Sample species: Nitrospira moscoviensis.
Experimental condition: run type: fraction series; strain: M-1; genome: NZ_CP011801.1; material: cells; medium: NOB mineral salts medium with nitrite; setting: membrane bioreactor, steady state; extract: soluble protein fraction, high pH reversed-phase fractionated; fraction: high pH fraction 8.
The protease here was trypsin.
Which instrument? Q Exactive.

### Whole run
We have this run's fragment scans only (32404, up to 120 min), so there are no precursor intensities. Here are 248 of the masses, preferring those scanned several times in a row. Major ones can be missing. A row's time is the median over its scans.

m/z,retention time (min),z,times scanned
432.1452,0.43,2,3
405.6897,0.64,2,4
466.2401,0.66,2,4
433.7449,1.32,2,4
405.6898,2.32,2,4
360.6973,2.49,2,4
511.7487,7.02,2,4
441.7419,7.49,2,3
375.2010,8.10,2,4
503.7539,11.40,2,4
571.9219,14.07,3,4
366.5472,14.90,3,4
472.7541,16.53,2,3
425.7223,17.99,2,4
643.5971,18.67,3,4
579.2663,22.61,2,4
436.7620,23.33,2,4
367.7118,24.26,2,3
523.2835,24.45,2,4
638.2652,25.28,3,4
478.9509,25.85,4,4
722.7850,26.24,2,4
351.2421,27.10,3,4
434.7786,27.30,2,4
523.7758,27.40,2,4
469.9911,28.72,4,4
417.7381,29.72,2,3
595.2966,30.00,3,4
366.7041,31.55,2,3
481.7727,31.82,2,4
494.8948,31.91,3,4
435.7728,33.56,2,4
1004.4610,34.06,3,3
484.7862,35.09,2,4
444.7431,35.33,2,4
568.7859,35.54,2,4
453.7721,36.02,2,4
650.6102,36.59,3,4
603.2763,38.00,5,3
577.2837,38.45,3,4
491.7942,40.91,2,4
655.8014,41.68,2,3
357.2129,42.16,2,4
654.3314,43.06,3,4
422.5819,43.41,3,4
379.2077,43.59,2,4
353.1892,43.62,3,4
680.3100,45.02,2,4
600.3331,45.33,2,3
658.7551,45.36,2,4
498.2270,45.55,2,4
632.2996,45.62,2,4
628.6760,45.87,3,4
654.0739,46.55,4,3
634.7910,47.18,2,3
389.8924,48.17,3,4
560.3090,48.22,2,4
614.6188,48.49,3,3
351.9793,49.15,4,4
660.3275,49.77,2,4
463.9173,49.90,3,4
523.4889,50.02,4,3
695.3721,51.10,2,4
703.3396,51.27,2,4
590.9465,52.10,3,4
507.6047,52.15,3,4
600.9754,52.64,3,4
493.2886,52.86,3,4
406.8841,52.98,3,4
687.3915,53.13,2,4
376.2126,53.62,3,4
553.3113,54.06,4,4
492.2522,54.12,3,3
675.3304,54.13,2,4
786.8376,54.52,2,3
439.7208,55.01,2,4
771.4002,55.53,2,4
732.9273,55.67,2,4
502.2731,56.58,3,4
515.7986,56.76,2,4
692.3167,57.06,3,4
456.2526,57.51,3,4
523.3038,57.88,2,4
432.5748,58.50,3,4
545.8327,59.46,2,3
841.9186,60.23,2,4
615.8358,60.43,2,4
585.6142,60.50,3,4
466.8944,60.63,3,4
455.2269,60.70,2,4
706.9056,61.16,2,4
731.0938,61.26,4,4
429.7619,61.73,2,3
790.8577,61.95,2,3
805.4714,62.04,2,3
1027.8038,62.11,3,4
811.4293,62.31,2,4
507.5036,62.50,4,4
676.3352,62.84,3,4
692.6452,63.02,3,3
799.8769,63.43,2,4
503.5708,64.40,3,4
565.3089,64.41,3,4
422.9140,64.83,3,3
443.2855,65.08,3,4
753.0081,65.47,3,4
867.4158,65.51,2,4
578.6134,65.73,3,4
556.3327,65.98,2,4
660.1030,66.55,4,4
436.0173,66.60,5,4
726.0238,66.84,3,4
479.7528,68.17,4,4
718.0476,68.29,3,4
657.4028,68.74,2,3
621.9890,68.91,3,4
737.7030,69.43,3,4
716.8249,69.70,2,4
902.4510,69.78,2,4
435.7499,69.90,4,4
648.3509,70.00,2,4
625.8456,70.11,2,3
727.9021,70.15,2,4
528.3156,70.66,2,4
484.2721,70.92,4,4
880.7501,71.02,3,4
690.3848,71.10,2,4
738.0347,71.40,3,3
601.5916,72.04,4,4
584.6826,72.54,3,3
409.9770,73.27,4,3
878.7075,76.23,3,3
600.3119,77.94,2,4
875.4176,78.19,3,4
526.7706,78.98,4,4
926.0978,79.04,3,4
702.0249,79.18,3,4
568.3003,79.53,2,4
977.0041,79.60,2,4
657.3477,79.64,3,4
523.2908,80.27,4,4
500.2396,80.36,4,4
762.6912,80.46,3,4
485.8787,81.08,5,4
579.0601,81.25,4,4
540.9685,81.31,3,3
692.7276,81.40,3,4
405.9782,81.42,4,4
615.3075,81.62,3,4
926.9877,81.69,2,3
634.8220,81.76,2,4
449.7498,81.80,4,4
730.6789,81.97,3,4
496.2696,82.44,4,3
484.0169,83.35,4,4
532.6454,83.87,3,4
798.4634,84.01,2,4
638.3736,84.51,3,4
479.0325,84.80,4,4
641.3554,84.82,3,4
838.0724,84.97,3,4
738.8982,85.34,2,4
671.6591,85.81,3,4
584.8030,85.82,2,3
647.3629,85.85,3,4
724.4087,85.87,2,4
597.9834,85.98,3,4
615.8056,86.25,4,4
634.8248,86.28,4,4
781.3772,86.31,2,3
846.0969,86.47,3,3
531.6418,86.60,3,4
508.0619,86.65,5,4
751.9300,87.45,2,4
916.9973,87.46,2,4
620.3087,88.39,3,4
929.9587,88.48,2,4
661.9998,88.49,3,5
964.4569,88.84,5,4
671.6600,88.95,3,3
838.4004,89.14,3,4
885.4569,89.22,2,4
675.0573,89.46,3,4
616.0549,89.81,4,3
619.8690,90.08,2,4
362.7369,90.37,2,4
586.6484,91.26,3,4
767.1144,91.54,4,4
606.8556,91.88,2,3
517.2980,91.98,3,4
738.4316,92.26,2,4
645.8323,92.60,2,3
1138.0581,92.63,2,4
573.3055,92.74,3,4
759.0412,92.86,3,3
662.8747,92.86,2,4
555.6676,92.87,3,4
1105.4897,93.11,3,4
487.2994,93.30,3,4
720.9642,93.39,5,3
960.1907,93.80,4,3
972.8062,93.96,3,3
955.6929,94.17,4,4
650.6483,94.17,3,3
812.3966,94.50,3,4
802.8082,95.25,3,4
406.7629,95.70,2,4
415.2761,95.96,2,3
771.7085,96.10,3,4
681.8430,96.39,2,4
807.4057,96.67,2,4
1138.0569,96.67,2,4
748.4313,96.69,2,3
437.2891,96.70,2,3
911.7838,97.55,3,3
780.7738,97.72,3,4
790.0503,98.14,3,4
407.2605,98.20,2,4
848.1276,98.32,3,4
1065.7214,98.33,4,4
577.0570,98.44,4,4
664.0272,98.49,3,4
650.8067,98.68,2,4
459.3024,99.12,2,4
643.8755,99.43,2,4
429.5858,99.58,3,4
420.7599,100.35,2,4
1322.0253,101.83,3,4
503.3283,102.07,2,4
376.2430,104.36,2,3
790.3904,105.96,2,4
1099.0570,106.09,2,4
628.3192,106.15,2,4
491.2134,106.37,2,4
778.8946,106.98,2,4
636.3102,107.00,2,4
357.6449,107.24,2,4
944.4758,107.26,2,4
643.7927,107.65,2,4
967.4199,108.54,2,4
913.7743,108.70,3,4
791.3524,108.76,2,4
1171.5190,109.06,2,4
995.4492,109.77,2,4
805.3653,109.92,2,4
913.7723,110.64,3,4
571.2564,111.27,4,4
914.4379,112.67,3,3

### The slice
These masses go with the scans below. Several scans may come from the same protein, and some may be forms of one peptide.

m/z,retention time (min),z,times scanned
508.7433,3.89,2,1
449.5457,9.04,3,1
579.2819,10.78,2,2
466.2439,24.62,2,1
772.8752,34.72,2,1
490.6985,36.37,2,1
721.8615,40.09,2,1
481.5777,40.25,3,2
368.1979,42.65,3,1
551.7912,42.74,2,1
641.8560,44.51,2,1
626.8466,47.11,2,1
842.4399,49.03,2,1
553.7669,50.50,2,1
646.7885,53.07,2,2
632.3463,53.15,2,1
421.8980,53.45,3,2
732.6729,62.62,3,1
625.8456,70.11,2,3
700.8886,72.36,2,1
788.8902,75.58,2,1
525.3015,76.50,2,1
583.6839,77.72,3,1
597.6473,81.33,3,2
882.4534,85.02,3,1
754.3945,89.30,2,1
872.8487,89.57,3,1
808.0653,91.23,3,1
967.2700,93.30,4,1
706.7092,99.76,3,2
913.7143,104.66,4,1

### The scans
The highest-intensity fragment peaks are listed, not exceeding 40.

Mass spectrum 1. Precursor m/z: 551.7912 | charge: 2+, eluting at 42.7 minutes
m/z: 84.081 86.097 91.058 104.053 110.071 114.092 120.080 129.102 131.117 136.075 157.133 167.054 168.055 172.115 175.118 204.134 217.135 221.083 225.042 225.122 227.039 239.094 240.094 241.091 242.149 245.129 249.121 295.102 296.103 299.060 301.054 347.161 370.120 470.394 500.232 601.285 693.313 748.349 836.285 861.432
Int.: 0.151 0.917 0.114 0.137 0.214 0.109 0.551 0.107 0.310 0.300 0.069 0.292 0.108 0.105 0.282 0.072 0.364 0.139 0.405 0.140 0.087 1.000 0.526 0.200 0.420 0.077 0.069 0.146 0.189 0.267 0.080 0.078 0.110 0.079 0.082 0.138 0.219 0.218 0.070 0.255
What it could be:
- LQLFTGMHR	99%
From: Glycosyl transferase, family 2 (NITMOv2_4432, A0A0K2GJK4)
Marked peaks:
m/z 175.118: y1+
m/z 500.232: y4+
m/z 601.285: y5+
m/z 748.349: y6+
m/z 861.432: y7+
m/z 242.149: b2+
m/z 225.122: b2-NH3+
m/z 86.097: immonium L/I
m/z 104.053: immonium M
m/z 110.071: immonium H
m/z 120.080: immonium F

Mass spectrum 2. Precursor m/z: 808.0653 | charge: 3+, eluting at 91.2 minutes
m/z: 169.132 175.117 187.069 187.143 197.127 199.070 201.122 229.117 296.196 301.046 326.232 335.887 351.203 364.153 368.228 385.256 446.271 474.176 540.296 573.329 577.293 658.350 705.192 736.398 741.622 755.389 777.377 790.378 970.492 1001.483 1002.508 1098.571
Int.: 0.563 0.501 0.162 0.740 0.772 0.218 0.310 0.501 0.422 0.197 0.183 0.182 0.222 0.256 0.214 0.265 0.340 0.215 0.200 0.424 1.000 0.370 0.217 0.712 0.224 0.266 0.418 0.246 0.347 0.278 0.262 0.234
What it could be: no reliable match

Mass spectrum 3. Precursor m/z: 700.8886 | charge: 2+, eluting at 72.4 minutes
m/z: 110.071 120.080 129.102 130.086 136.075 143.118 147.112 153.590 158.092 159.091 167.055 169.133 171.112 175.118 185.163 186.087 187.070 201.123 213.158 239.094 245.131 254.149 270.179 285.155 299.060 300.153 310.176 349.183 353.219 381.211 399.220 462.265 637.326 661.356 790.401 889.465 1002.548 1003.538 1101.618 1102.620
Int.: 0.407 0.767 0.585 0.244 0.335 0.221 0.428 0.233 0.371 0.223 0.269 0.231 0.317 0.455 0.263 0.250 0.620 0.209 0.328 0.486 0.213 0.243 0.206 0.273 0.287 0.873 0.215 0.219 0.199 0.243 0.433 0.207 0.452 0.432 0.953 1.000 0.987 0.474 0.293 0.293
What it could be:
- EGIVLVEQALSSR	99%
From: RNA polymerase subunit sigma-24 (NITMOv2_0454, A0A0K2G7H5)
Marked peaks:
m/z 175.118: y1+
m/z 349.183: y3+
m/z 462.265: y4+
m/z 661.356: y6+
m/z 790.401: y7+
m/z 889.465: y8+
m/z 1002.548: y9+
m/z 1101.618: y10+
m/z 187.070: b2+
m/z 300.153: b3+
m/z 399.220: b4+
m/z 158.092: y1-NH3+
m/z 381.211: b4-H2O+
m/z 143.118: GI-CO internal
m/z 171.112: GI internal
m/z 185.163: IV-CO internal
m/z 201.123: LS internal
m/z 213.158: IV internal
m/z 270.179: GIV internal
m/z 1102.620: y10+ 13C

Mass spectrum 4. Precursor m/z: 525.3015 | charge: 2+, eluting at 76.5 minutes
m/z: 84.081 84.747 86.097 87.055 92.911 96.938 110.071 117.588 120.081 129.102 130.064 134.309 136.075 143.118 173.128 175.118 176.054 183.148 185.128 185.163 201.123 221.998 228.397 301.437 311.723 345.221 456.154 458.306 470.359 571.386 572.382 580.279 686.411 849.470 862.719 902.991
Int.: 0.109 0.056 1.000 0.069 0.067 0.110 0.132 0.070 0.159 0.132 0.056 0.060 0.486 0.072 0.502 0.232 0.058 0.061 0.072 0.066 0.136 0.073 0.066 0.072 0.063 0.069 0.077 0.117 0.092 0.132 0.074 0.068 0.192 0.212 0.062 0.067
What it could be:
- SLYDLIAVR	99%
From: Glycosyl transferase, family 2 (NITMOv2_4432, A0A0K2GJK4)
Marked peaks:
m/z 175.118: y1+
m/z 345.221: y3+
m/z 458.306: y4+
m/z 571.386: y5+
m/z 686.411: y6+
m/z 849.470: y7+
m/z 201.123: b2+
m/z 173.128: a2+
m/z 185.128: IA internal
m/z 86.097: immonium L/I
m/z 136.075: immonium Y

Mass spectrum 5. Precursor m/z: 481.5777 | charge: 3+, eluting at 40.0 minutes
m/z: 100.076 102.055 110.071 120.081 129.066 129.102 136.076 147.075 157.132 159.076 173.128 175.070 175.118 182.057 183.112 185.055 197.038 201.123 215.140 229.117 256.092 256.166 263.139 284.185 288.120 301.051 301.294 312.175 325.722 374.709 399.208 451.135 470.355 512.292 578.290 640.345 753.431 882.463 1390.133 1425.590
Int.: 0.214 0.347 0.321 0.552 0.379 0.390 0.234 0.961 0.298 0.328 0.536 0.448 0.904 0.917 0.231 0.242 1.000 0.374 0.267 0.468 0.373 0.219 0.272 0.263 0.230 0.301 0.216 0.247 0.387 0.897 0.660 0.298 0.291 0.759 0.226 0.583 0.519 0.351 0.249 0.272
What it could be:
- SSLDSAELQLSHR	99%
From: EVE domain-containing protein (NITMOv2_1337, A0A0K2G9Z4)
Marked peaks:
m/z 175.118: y1+
m/z 312.175: y2+
m/z 399.208: y3+
m/z 512.292: y4+
m/z 640.345: y5+
m/z 753.431: y6+
m/z 882.463: y7+
m/z 578.290: y10++
m/z 175.070: b2+
m/z 147.075: a2+
m/z 288.120: SAE internal
m/z 102.055: immonium E
m/z 110.071: immonium H

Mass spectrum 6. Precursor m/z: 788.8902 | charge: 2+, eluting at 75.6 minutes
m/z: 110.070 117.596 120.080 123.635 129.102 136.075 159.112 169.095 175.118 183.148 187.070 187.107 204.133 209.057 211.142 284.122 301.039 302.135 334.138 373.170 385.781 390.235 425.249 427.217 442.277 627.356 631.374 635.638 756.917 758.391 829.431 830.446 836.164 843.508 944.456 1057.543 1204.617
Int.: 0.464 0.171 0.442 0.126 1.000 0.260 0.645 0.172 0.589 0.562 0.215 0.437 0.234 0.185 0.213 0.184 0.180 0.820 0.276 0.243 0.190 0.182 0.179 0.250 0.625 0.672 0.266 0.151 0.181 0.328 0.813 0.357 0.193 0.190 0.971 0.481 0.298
What it could be:
- SVDAFIDAMGQPAVR	99%
From: HEAT repeat domain-containing protein (NITMOv2_4497, A0A0K2GIV6)
Marked peaks:
m/z 175.118: y1+
m/z 442.277: y4+
m/z 627.356: y6+
m/z 758.391: y7+
m/z 829.431: y8+
m/z 944.456: y9+
m/z 1057.543: y10+
m/z 1204.617: y11+
m/z 187.107: b2+
m/z 302.135: b3+
m/z 373.170: b4+
m/z 425.249: y4-NH3+
m/z 169.095: b2-H2O+
m/z 284.122: b3-H2O+
m/z 159.112: a2+
m/z 187.070: DA internal
m/z 334.138: DAF internal
m/z 120.080: immonium F

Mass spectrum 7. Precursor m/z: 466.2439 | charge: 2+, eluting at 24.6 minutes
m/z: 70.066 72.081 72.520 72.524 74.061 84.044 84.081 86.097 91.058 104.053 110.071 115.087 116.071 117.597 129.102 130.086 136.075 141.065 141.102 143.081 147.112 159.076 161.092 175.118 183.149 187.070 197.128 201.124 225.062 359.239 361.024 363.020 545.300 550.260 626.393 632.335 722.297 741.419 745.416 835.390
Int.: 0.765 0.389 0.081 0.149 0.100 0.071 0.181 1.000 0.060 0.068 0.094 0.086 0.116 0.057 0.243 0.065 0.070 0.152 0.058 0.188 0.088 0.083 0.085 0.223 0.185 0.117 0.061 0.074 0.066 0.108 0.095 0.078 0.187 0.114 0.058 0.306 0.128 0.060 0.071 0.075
What it could be:
- ADLSGEAIR	99%
From: RNA polymerase subunit sigma-24 (NITMOv2_0454, A0A0K2G7H5)
Marked peaks:
m/z 175.118: y1+
m/z 359.239: y3+
m/z 545.300: y5+
m/z 632.335: y6+
m/z 745.416: y7+
m/z 187.070: b2+
m/z 159.076: a2+
m/z 84.044: immonium E-H2O
m/z 86.097: immonium L/I

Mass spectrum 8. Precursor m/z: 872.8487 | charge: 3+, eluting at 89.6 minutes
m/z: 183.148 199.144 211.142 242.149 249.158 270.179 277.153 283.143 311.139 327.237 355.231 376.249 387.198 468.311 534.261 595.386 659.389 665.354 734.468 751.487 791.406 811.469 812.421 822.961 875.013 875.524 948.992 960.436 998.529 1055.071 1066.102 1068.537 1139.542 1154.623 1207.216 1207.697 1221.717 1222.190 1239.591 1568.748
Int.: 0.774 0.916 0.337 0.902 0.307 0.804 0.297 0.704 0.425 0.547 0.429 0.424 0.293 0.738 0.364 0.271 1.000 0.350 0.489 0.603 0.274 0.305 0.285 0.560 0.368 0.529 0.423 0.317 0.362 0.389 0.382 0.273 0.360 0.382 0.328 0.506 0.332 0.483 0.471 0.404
What it could be:
- ALGLIGDARPTPLYLEAIPIRPLR at M+1	60%
From: HEAT repeat domain-containing protein (NITMOv2_4497, A0A0K2GIV6), if the peptide is right
Marked peaks:
m/z 751.487: y6+
m/z 376.249: y6++
m/z 875.013: y15++
m/z 242.149: b3+
m/z 355.231: b4+
m/z 468.311: b5+
m/z 734.468: y6-NH3+
m/z 1066.102: y19-NH3++
m/z 1207.216: y22-H2O++
m/z 1207.697: y22-NH3++
m/z 327.237: a4+

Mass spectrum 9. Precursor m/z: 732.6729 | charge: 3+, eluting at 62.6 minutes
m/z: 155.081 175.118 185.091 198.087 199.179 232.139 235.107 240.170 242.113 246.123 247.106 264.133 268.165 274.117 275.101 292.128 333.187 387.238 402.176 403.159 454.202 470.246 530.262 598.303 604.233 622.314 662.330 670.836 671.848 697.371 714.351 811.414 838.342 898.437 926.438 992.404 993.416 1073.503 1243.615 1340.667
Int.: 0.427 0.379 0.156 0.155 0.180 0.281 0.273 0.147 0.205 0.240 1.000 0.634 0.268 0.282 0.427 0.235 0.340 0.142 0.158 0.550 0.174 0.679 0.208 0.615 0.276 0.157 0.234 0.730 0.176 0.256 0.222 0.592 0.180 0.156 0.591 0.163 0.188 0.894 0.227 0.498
What it could be:
- QYQSDFSPGLFDNVQHTGR	99%
From: Porin (NITMOv2_3414, A0A0K2GFS7)
Marked peaks:
m/z 175.118: y1+
m/z 232.139: y2+
m/z 333.187: y3+
m/z 470.246: y4+
m/z 598.303: y5+
m/z 697.371: y6+
m/z 811.414: y7+
m/z 926.438: y8+
m/z 1073.503: y9+
m/z 1243.615: y11+
m/z 622.314: y11++
m/z 1340.667: y12+
m/z 670.836: y12++
m/z 714.351: y13++
m/z 292.128: b2+
m/z 274.117: b2-H2O+
m/z 275.101: b2-NH3+
m/z 402.176: b3-H2O+
m/z 403.159: b3-NH3+
m/z 604.233: b5-H2O+
m/z 992.404: b9-H2O+
m/z 264.133: a2+
m/z 155.081: PG internal
m/z 185.091: SP internal
m/z 235.107: FS internal
m/z 242.113: SPG internal
m/z 268.165: PGL internal
m/z 530.262: PGLFD internal
m/z 993.416: b9-H2O+ 13C

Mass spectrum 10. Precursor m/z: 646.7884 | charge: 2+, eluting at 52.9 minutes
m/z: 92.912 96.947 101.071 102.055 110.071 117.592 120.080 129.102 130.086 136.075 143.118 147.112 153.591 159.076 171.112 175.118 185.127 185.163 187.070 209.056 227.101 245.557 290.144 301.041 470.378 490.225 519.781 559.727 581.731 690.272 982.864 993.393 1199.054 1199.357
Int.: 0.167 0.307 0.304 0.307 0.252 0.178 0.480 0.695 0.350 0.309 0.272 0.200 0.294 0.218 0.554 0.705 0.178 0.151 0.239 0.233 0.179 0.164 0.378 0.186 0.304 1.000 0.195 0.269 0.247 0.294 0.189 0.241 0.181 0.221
What it could be: none found

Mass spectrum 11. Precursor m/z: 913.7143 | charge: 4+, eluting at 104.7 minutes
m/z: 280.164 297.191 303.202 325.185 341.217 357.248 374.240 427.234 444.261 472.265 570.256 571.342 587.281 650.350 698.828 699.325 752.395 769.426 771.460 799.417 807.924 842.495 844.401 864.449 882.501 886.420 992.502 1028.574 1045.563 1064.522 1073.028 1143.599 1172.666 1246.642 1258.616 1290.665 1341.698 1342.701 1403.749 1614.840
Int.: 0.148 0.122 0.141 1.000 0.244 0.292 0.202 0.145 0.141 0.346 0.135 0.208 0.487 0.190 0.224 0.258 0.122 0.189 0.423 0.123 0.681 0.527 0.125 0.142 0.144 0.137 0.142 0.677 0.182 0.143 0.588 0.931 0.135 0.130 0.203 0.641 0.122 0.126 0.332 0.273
What it could be: unknown

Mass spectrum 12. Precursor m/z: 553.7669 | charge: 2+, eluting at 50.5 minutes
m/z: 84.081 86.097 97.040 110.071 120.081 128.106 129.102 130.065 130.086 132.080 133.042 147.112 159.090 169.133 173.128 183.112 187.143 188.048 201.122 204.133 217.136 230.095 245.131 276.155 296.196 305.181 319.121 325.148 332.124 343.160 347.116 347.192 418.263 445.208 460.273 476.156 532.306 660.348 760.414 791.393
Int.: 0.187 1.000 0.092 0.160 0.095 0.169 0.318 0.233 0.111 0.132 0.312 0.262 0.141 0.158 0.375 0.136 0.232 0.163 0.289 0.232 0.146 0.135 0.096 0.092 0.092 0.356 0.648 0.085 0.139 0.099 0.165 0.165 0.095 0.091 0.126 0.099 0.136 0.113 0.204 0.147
What it could be:
- C[Carbamidomethyl]WEVNLTGK	99%
From: Uncharacterized protein (NITMOv2_1370, A0A0K2GB31)
Marked peaks:
m/z 147.112: y1+
m/z 204.133: y2+
m/z 305.181: y3+
m/z 418.263: y4+
m/z 532.306: y5+
m/z 760.414: y7+
m/z 347.116: b2+
m/z 476.156: b3+
m/z 129.102: y1-H2O+
m/z 130.086: y1-NH3+
m/z 201.122: y4-NH3++
m/z 133.042: a1+
m/z 319.121: a2+
m/z 325.148: EVN-H2O internal
m/z 343.160: EVN internal
m/z 84.081: immonium K-NH3
m/z 86.097: immonium L/I
m/z 159.090: immonium W

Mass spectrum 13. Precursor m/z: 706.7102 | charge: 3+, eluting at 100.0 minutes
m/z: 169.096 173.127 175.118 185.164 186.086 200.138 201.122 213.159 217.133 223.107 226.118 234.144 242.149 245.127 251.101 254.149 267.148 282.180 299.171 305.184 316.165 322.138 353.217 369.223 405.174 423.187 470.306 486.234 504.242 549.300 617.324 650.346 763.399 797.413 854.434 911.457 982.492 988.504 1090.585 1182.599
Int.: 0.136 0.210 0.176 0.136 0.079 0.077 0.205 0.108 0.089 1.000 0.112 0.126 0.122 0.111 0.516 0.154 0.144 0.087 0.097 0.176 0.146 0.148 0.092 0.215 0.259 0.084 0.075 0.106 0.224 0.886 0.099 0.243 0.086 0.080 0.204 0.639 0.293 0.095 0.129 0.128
What it could be:
- FFPALALMHGFSVTEVPVR	60%
From: Glycosyl transferase, family 2 (NITMOv2_4432, A0A0K2GJK4), if the peptide is right
Marked peaks:
m/z 175.118: y1+
m/z 470.306: y4+
m/z 1090.585: y10+
m/z 763.399: y14-NH3++
m/z 267.148: a2+

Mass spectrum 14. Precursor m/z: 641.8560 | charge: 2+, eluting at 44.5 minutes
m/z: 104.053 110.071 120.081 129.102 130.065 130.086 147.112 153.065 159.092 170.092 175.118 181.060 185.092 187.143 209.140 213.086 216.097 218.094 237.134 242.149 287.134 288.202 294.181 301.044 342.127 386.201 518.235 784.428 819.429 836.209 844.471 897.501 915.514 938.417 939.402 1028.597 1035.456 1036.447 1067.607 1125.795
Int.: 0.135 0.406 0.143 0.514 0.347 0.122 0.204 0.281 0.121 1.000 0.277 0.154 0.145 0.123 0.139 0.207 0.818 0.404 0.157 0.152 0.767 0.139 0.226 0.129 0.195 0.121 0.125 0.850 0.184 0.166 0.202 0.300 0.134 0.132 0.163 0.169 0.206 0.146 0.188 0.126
What it could be:
- SQAVLPVNGELR	99%
From: Putative long-chain fatty acid outer membrane transporter (NITMOv2_1031, A0A0K2GA58)
Marked peaks:
m/z 175.118: y1+
m/z 288.202: y2+
m/z 784.428: y7+
m/z 1067.607: y10+
m/z 216.097: b2+
m/z 287.134: b3+
m/z 386.201: b4+

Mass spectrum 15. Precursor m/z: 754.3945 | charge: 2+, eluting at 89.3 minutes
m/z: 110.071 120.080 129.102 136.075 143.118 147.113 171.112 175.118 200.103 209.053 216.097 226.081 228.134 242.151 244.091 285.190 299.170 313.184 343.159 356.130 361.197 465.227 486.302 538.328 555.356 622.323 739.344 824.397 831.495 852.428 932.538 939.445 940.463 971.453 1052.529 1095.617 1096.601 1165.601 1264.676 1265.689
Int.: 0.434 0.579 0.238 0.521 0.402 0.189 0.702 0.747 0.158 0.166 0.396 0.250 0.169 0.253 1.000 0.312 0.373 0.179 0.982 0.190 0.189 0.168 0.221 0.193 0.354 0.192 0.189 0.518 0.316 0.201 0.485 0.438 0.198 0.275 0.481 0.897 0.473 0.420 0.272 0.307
What it could be:
- NEVILSLSQYWR	99%
From: Porin (NITMOv2_3414, A0A0K2GFS7)
Marked peaks:
m/z 175.118: y1+
m/z 361.197: y2+
m/z 739.344: y5+
m/z 852.428: y6+
m/z 1052.529: y8+
m/z 244.091: b2+
m/z 343.159: b3+
m/z 226.081: b2-H2O+
m/z 216.097: a2+
m/z 136.075: immonium Y
Probable second peptide in the scan: VAAGIYTYLPLGLR [z=2] - b2+ 171.112, b3+ 242.151, b4+ 299.170, y5+ 555.356, y9+ 1095.617

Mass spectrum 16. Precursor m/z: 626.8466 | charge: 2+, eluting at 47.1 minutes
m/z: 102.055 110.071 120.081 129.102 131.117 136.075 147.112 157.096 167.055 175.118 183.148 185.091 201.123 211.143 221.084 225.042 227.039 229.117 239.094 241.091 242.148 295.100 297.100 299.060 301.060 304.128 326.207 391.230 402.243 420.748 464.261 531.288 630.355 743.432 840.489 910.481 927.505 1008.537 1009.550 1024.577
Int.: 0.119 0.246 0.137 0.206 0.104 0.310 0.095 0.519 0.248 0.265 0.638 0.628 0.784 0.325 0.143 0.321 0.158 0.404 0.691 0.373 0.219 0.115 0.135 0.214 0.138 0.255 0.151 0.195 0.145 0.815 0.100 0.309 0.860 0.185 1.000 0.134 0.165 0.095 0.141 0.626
What it could be:
- VEPSPIVELNR	99%
From: RNA polymerase subunit sigma-24 (NITMOv2_0454, A0A0K2G7H5)
Marked peaks:
m/z 175.118: y1+
m/z 402.243: y3+
m/z 531.288: y4+
m/z 630.355: y5+
m/z 743.432: y6+
m/z 840.489: y7+
m/z 420.748: y7++
m/z 464.261: y8++
m/z 1024.577: y9+
m/z 229.117: b2+
m/z 910.481: y8-NH3+
m/z 201.123: a2+
m/z 157.096: PS-CO internal
m/z 183.148: PI-CO internal
m/z 185.091: PS internal
m/z 211.143: PI internal
m/z 102.055: immonium E

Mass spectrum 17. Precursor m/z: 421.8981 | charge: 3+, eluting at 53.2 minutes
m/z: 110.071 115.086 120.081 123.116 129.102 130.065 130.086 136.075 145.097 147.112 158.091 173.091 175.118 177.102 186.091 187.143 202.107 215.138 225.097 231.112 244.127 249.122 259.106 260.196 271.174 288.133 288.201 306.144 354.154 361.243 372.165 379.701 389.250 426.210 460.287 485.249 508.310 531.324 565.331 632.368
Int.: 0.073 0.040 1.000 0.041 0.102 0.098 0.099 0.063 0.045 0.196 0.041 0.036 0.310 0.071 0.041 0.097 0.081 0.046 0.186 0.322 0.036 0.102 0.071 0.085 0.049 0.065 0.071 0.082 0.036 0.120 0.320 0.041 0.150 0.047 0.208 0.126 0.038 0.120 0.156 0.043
What it could be:
- SHFLFTAATLR	99%
From: EVE domain-containing protein (NITMOv2_1337, A0A0K2G9Z4)
Marked peaks:
m/z 175.118: y1+
m/z 288.201: y2+
m/z 389.250: y3+
m/z 460.287: y4+
m/z 531.324: y5+
m/z 632.368: y6+
m/z 225.097: b2+
m/z 372.165: b3+
m/z 485.249: b4+
m/z 158.091: y1-NH3+
m/z 271.174: y2-NH3+
m/z 354.154: b3-H2O+
m/z 145.097: TA-CO internal
m/z 173.091: TA internal
m/z 187.143: TL-CO internal
m/z 215.138: TL internal
m/z 231.112: FT-H2O internal
m/z 244.127: TAA internal
m/z 249.122: FT internal
m/z 110.071: immonium H
m/z 120.081: immonium F

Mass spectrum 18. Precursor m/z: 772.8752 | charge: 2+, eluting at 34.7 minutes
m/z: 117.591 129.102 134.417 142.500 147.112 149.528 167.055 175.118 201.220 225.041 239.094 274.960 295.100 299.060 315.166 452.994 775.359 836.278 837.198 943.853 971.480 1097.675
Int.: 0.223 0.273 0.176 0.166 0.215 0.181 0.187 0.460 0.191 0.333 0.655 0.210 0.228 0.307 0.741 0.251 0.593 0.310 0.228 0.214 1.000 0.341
What it could be:
- NSLMQPVPSGSSQGR	90%
From: Uncharacterized protein (NITMOv2_1370, A0A0K2GB31)
Marked peaks:
m/z 175.118: y1+
m/z 775.359: y8+
m/z 971.480: y10+
m/z 315.166: b3+

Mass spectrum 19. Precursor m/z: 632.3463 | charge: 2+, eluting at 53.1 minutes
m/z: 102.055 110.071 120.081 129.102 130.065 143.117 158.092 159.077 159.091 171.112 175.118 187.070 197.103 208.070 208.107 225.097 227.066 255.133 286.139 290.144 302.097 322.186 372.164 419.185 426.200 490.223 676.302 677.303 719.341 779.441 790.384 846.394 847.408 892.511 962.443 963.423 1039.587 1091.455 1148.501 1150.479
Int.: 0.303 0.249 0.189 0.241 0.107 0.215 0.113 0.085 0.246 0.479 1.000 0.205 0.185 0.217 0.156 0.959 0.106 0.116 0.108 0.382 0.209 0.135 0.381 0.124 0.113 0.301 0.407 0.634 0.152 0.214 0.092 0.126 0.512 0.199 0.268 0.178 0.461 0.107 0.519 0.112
Same neutral mass as scan 17, in a different charge state and at about the same time. Shared peaks include scan 17's b2+, b3+ and y1+.
What it could be:
- SHFLFTAATLR	90%
From: EVE domain-containing protein (NITMOv2_1337, A0A0K2G9Z4)
Marked peaks:
m/z 175.118: y1+
m/z 779.441: y7+
m/z 1039.587: y9+
m/z 225.097: b2+
m/z 372.164: b3+
m/z 158.092: y1-NH3+
m/z 197.103: a2+
m/z 110.071: immonium H
m/z 120.081: immonium F

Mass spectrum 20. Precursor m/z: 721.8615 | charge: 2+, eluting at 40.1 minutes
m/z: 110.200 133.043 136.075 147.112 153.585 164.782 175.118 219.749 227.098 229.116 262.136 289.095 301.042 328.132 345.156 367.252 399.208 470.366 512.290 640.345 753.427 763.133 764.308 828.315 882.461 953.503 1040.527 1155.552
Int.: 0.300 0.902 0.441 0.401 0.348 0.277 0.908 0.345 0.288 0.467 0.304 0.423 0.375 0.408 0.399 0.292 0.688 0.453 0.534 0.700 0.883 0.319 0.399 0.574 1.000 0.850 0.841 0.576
The same neutral mass as scan 5, in a different charge state and at about the same time. The peaks in common include scan 5's y1+, y3+, y4+, y5+, y6+ and y7+.
What it could be:
- SSLDSAELQLSHR	99%
From: EVE domain-containing protein (NITMOv2_1337, A0A0K2G9Z4)
Marked peaks:
m/z 175.118: y1+
m/z 399.208: y3+
m/z 512.290: y4+
m/z 640.345: y5+
m/z 753.427: y6+
m/z 882.461: y7+
m/z 953.503: y8+
m/z 1040.527: y9+
m/z 1155.552: y10+

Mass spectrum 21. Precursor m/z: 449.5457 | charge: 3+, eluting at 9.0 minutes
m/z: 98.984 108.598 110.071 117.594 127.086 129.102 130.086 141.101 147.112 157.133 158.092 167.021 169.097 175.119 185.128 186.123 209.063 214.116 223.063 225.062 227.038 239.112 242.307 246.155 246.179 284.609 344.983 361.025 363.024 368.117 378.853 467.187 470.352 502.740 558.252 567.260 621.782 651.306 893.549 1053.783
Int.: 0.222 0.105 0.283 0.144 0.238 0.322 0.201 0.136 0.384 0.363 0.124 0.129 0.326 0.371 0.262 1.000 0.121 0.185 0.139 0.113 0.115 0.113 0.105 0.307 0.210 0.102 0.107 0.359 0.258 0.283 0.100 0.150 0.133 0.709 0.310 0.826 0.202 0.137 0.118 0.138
What it could be:
- NVEGASEREEAR	90%
From: HEAT repeat domain-containing protein (NITMOv2_4497, A0A0K2GIV6)
Marked peaks:
m/z 175.119: y1+
m/z 246.155: y2+
m/z 502.740: y9++
m/z 567.260: y10++
m/z 214.116: b2+
m/z 558.252: b6+
m/z 158.092: y1-NH3+
m/z 186.123: a2+

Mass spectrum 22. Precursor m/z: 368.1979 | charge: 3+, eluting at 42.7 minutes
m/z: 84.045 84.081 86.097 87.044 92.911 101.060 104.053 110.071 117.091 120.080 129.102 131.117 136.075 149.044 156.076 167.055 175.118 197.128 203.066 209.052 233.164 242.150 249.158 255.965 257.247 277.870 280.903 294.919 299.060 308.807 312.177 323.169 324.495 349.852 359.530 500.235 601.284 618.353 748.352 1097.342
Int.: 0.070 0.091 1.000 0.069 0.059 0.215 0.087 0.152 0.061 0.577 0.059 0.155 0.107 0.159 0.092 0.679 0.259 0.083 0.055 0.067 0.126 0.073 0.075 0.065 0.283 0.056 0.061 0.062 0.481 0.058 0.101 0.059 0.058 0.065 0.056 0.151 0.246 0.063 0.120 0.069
Same neutral mass as scan 1, in a different charge state and at about the same time. The peaks in common include scan 1's b2+, y1+, y4+, y5+ and y6+.
What it could be:
- LQLFTGMHR	99%
From: Glycosyl transferase, family 2 (NITMOv2_4432, A0A0K2GJK4)
Marked peaks:
m/z 175.118: y1+
m/z 312.177: y2+
m/z 500.235: y4+
m/z 601.284: y5+
m/z 748.352: y6+
m/z 242.150: b2+
m/z 84.045: immonium Q-NH3
m/z 86.097: immonium L/I
m/z 104.053: immonium M
m/z 110.071: immonium H
m/z 120.080: immonium F

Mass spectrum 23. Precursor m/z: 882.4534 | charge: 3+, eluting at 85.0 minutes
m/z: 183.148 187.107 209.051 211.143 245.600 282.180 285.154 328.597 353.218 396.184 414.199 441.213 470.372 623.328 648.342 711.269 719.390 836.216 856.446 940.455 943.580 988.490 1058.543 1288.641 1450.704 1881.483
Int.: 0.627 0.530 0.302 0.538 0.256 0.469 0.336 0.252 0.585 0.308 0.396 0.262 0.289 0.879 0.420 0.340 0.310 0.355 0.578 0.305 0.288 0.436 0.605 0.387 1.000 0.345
What it could be:
- SVTGNPIAAVNGIYQTTTHAGAITMR at M+1	90%
From: Putative long-chain fatty acid outer membrane transporter (NITMOv2_1031, A0A0K2GA58)
Marked peaks:
m/z 648.342: y6+
m/z 719.390: y7+
m/z 856.446: y8+
m/z 1058.543: y10+
m/z 1450.704: y13+
m/z 988.490: y19++
m/z 187.107: b2+
m/z 940.455: y9-NH3+
m/z 441.213: b5-H2O+
m/z 282.180: PIA internal
m/z 285.154: AVN internal
m/z 353.218: PIAA internal

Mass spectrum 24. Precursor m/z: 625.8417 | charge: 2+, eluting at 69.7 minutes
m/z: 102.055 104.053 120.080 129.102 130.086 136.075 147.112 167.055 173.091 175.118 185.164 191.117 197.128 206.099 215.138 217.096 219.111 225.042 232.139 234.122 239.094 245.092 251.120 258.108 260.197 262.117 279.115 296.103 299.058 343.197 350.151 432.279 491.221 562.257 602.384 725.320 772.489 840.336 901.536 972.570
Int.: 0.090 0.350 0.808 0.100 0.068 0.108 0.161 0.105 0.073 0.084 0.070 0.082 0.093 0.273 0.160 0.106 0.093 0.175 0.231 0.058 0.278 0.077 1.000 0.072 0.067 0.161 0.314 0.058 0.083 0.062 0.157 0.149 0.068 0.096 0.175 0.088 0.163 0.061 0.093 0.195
What it could be:
- MFAEGIGITALK	99%
From: Uncharacterized protein (NITMOv2_1370, A0A0K2GB31)
Marked peaks:
m/z 147.112: y1+
m/z 260.197: y2+
m/z 432.279: y4+
m/z 602.384: y6+
m/z 772.489: y8+
m/z 901.536: y9+
m/z 972.570: y10+
m/z 279.115: b2+
m/z 350.151: b3+
m/z 129.102: y1-H2O+
m/z 130.086: y1-NH3+
m/z 251.120: a2+
m/z 173.091: TA internal
m/z 191.117: FA-CO internal
m/z 197.128: IT-H2O internal
m/z 215.138: IT internal
m/z 219.111: FA internal
m/z 258.108: AEG internal
m/z 343.197: GITA internal
m/z 102.055: immonium E
m/z 104.053: immonium M
m/z 120.080: immonium F

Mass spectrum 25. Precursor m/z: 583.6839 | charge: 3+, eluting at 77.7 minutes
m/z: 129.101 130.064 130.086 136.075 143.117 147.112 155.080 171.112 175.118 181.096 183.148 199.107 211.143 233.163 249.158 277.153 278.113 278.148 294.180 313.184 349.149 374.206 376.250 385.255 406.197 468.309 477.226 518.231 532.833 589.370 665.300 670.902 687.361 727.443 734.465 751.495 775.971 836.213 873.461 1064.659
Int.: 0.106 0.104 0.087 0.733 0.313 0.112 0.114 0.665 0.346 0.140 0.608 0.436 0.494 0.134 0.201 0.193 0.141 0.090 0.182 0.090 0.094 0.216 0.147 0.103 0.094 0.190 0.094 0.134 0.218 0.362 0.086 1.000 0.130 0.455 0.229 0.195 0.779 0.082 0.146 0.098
What it could be:
- PTPLYLEAIPIRPLR	99%
From: HEAT repeat domain-containing protein (NITMOv2_4497, A0A0K2GIV6)
Marked peaks:
m/z 175.118: y1+
m/z 385.255: y3+
m/z 751.495: y6+
m/z 376.250: y6++
m/z 468.309: y8++
m/z 1064.659: y9+
m/z 532.833: y9++
m/z 589.370: y10++
m/z 670.902: y11++
m/z 727.443: y12++
m/z 775.971: y13++
m/z 199.107: b2+
m/z 734.465: y6-NH3+
m/z 181.096: b2-H2O+
m/z 278.148: b3-H2O+
m/z 171.112: a2+
m/z 183.148: PL-CO internal
m/z 211.143: PL internal
m/z 249.158: LY-CO internal
m/z 277.153: LY internal
m/z 374.206: PLY internal
m/z 406.197: YLE internal
m/z 136.075: immonium Y

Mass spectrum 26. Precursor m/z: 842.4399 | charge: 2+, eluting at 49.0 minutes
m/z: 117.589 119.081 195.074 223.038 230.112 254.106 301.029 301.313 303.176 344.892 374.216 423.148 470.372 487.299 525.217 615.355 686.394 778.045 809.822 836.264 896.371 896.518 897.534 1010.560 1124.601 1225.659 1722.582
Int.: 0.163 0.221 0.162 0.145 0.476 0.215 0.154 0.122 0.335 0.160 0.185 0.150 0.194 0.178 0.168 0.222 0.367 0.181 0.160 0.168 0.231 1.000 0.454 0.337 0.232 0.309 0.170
What it could be:
- TQQTTNNPIAQLAQR	99%
From: Uncharacterized protein (NITMOv2_1370, A0A0K2GB31)
Marked peaks:
m/z 303.176: y2+
m/z 374.216: y3+
m/z 487.299: y4+
m/z 615.355: y5+
m/z 686.394: y6+
m/z 896.518: y8+
m/z 1010.560: y9+
m/z 1124.601: y10+
m/z 1225.659: y11+
m/z 230.112: b2+

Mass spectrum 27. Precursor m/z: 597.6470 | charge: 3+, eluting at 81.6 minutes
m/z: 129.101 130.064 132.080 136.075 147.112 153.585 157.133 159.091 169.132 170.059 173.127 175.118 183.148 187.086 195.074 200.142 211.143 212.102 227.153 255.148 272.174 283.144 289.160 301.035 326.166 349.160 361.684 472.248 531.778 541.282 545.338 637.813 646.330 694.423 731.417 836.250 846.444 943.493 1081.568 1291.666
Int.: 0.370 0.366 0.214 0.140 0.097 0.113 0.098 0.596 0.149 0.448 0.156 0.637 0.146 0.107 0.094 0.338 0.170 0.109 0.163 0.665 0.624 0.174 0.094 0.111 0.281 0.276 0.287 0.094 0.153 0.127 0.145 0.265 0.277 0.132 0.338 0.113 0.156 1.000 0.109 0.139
What it could be:
- WLSIPNHPDWSVAIR	90%
From: Putative long-chain fatty acid outer membrane transporter (NITMOv2_1031, A0A0K2GA58)
Marked peaks:
m/z 175.118: y1+
m/z 545.338: y5+
m/z 731.417: y6+
m/z 846.444: y7+
m/z 943.493: y8+
m/z 472.248: y8++
m/z 1291.666: y11+
m/z 646.330: y11++
m/z 531.778: y9-H2O++
m/z 637.813: y11-NH3++
m/z 272.174: a2+
m/z 183.148: IP-CO internal
m/z 211.143: IP internal
m/z 212.102: PN internal
m/z 349.160: PNH internal
m/z 159.091: immonium W

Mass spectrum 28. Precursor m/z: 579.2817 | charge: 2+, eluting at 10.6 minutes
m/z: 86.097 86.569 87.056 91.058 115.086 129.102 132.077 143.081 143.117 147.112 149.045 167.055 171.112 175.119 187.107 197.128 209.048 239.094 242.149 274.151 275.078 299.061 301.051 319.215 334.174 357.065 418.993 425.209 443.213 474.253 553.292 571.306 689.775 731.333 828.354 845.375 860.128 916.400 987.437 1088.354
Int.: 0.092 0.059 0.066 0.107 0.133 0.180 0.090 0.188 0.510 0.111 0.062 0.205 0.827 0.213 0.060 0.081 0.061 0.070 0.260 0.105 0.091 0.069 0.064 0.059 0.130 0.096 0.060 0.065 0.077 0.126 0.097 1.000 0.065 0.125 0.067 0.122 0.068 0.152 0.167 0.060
What it could be:
- VAAANC[Carbamidomethyl]PPTEK	99%
From: Uncharacterized protein (NITMOv2_1370, A0A0K2GB31)
Marked peaks:
m/z 147.112: y1+
m/z 474.253: y4+
m/z 571.306: y5+
m/z 731.333: y6+
m/z 845.375: y7+
m/z 171.112: b2+
m/z 242.149: b3+
m/z 129.102: y1-H2O+
m/z 553.292: y5-H2O+
m/z 828.354: y7-NH3+
m/z 143.117: a2+
m/z 115.086: AA-CO internal
m/z 143.081: AA internal
m/z 275.078: NC[Carbamidomethyl] internal
m/z 87.056: immonium N

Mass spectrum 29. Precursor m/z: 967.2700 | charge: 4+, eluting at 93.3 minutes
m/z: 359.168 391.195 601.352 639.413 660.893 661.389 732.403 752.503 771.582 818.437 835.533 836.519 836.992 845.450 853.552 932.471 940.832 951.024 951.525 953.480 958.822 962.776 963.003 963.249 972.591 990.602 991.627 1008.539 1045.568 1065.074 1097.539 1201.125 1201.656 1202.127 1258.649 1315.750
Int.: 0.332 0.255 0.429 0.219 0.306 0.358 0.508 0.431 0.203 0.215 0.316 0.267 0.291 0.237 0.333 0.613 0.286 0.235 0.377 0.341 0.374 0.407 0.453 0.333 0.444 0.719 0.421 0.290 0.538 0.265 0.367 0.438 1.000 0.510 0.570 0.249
What it could be: no reliable match

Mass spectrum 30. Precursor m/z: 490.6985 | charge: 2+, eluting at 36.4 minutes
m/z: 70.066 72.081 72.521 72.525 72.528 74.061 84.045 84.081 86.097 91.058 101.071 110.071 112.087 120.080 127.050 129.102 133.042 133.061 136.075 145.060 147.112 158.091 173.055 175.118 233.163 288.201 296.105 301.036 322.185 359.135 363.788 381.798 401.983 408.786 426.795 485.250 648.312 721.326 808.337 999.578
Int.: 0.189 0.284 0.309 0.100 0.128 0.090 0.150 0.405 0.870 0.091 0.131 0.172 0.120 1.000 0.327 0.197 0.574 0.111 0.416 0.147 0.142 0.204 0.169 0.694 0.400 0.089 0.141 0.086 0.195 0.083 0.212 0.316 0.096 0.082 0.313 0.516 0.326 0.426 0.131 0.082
What it could be:
- GDC[Carbamidomethyl]YYFR	99%
From: Uncharacterized protein (NITMOv2_1370, A0A0K2GB31)
Marked peaks:
m/z 175.118: y1+
m/z 322.185: y2+
m/z 485.250: y3+
m/z 648.312: y4+
m/z 808.337: y5+
m/z 173.055: b2+
m/z 158.091: y1-NH3+
m/z 145.060: a2+
m/z 112.087: immonium R-NH3
m/z 120.080: immonium F
m/z 133.042: immonium C(cam)
m/z 136.075: immonium Y

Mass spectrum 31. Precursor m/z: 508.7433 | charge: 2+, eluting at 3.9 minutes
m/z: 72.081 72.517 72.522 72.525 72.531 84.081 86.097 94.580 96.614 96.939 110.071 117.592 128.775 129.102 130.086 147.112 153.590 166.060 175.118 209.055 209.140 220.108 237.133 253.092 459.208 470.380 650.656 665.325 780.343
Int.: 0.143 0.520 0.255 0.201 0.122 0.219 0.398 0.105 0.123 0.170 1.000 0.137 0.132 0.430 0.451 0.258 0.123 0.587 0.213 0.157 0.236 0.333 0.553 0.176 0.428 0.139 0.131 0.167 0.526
What it could be:
- VHDTGC[Carbamidomethyl]SLK	99%
From: Glycosyl transferase, family 2 (NITMOv2_4432, A0A0K2GJK4)
Marked peaks:
m/z 147.112: y1+
m/z 665.325: y6+
m/z 780.343: y7+
m/z 459.208: y8++
m/z 237.133: b2+
m/z 129.102: y1-H2O+
m/z 130.086: y1-NH3+
m/z 209.140: a2+
m/z 253.092: HD internal
m/z 72.081: immonium V
m/z 84.081: immonium K-NH3
m/z 86.097: immonium L/I
m/z 110.071: immonium H

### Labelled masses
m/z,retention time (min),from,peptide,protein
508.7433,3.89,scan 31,VHDTGC[Carbamidomethyl]SLK,"Glycosyl transferase, family 2 (A0A0K2GJK4)"
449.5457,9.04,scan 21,NVEGASEREEAR,HEAT repeat domain-containing protein (A0A0K2GIV6)
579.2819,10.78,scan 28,VAAANC[Carbamidomethyl]PPTEK,Uncharacterized protein (A0A0K2GB31)
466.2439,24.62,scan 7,ADLSGEAIR,RNA polymerase subunit sigma-24 (A0A0K2G7H5)
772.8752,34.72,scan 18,NSLMQPVPSGSSQGR,Uncharacterized protein (A0A0K2GB31)
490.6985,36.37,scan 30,GDC[Carbamidomethyl]YYFR,Uncharacterized protein (A0A0K2GB31)
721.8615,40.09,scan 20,SSLDSAELQLSHR,EVE domain-containing protein (A0A0K2G9Z4)
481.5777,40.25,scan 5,SSLDSAELQLSHR,EVE domain-containing protein (A0A0K2G9Z4)
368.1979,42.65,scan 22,LQLFTGMHR,"Glycosyl transferase, family 2 (A0A0K2GJK4)"
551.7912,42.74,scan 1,LQLFTGMHR,"Glycosyl transferase, family 2 (A0A0K2GJK4)"
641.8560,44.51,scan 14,SQAVLPVNGELR,Putative long-chain fatty acid outer membrane transporter (A0A0K2GA58)
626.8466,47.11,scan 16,VEPSPIVELNR,RNA polymerase subunit sigma-24 (A0A0K2G7H5)
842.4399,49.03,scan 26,TQQTTNNPIAQLAQR,Uncharacterized protein (A0A0K2GB31)
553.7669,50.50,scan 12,C[Carbamidomethyl]WEVNLTGK,Uncharacterized protein (A0A0K2GB31)
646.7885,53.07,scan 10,no label,-
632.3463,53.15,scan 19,SHFLFTAATLR,EVE domain-containing protein (A0A0K2G9Z4)
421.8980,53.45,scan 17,SHFLFTAATLR,EVE domain-containing protein (A0A0K2G9Z4)
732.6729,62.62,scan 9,QYQSDFSPGLFDNVQHTGR,Porin (A0A0K2GFS7)
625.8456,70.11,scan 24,MFAEGIGITALK,Uncharacterized protein (A0A0K2GB31)
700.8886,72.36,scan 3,EGIVLVEQALSSR,RNA polymerase subunit sigma-24 (A0A0K2G7H5)
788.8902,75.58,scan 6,SVDAFIDAMGQPAVR,HEAT repeat domain-containing protein (A0A0K2GIV6)
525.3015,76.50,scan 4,SLYDLIAVR,"Glycosyl transferase, family 2 (A0A0K2GJK4)"
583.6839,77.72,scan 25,PTPLYLEAIPIRPLR,HEAT repeat domain-containing protein (A0A0K2GIV6)
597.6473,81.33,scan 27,WLSIPNHPDWSVAIR,Putative long-chain fatty acid outer membrane transporter (A0A0K2GA58)
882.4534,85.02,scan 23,SVTGNPIAAVNGIYQTTTHAGAITMR at M+1,Putative long-chain fatty acid outer membrane transporter (A0A0K2GA58)
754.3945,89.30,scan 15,NEVILSLSQYWR,Porin (A0A0K2GFS7)
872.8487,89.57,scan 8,ALGLIGDARPTPLYLEAIPIRPLR at M+1 (uncertain),"HEAT repeat domain-containing protein (A0A0K2GIV6), if the peptide is right"
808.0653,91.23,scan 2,no label,-
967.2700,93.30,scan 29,no label,-
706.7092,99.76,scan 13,FFPALALMHGFSVTEVPVR (uncertain),"Glycosyl transferase, family 2 (A0A0K2GJK4), if the peptide is right"
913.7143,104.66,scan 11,no label,-

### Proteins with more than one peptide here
- Scans 1, 4, 22 and 31: 3 peptides of Glycosyl transferase, family 2 (NITMOv2_4432, A0A0K2GJK4). These scans cover residues 157-165, 175-183 and 222-230 of its 244 residues. Scan 13 may belong here too.
- Scans 3, 7 and 16: 3 peptides of RNA polymerase subunit sigma-24 (NITMOv2_0454, A0A0K2G7H5). These scans cover residues 216-224, 280-292 and 331-341 of its 419 residues.
- Scans 5, 17, 19 and 20: 2 peptides of EVE domain-containing protein (NITMOv2_1337, A0A0K2G9Z4). These scans cover residues 2-12 and 15-27 of its 154 residues.
- Scans 6, 21 and 25: 3 peptides of HEAT repeat domain-containing protein (NITMOv2_4497, A0A0K2GIV6). These scans cover residues 161-175, 201-212 and 289-303 of its 365 residues. Scan 8 may belong here too.
- Scans 9 and 15: 2 peptides of Porin (NITMOv2_3414, A0A0K2GFS7). These scans cover residues 268-286 and 480-491 of its 491 residues.
- Scans 12, 18, 24, 26, 28 and 30: 6 peptides of Uncharacterized protein (NITMOv2_1370, A0A0K2GB31). These scans cover residues 52-73, 149-163, 192-211 and 219-230 of its 232 residues.
- Scans 14, 23 and 27: 3 peptides of Putative long-chain fatty acid outer membrane transporter (NITMOv2_1031, A0A0K2GA58). These scans cover residues 248-259, 341-355 and 430-455 of its 458 residues.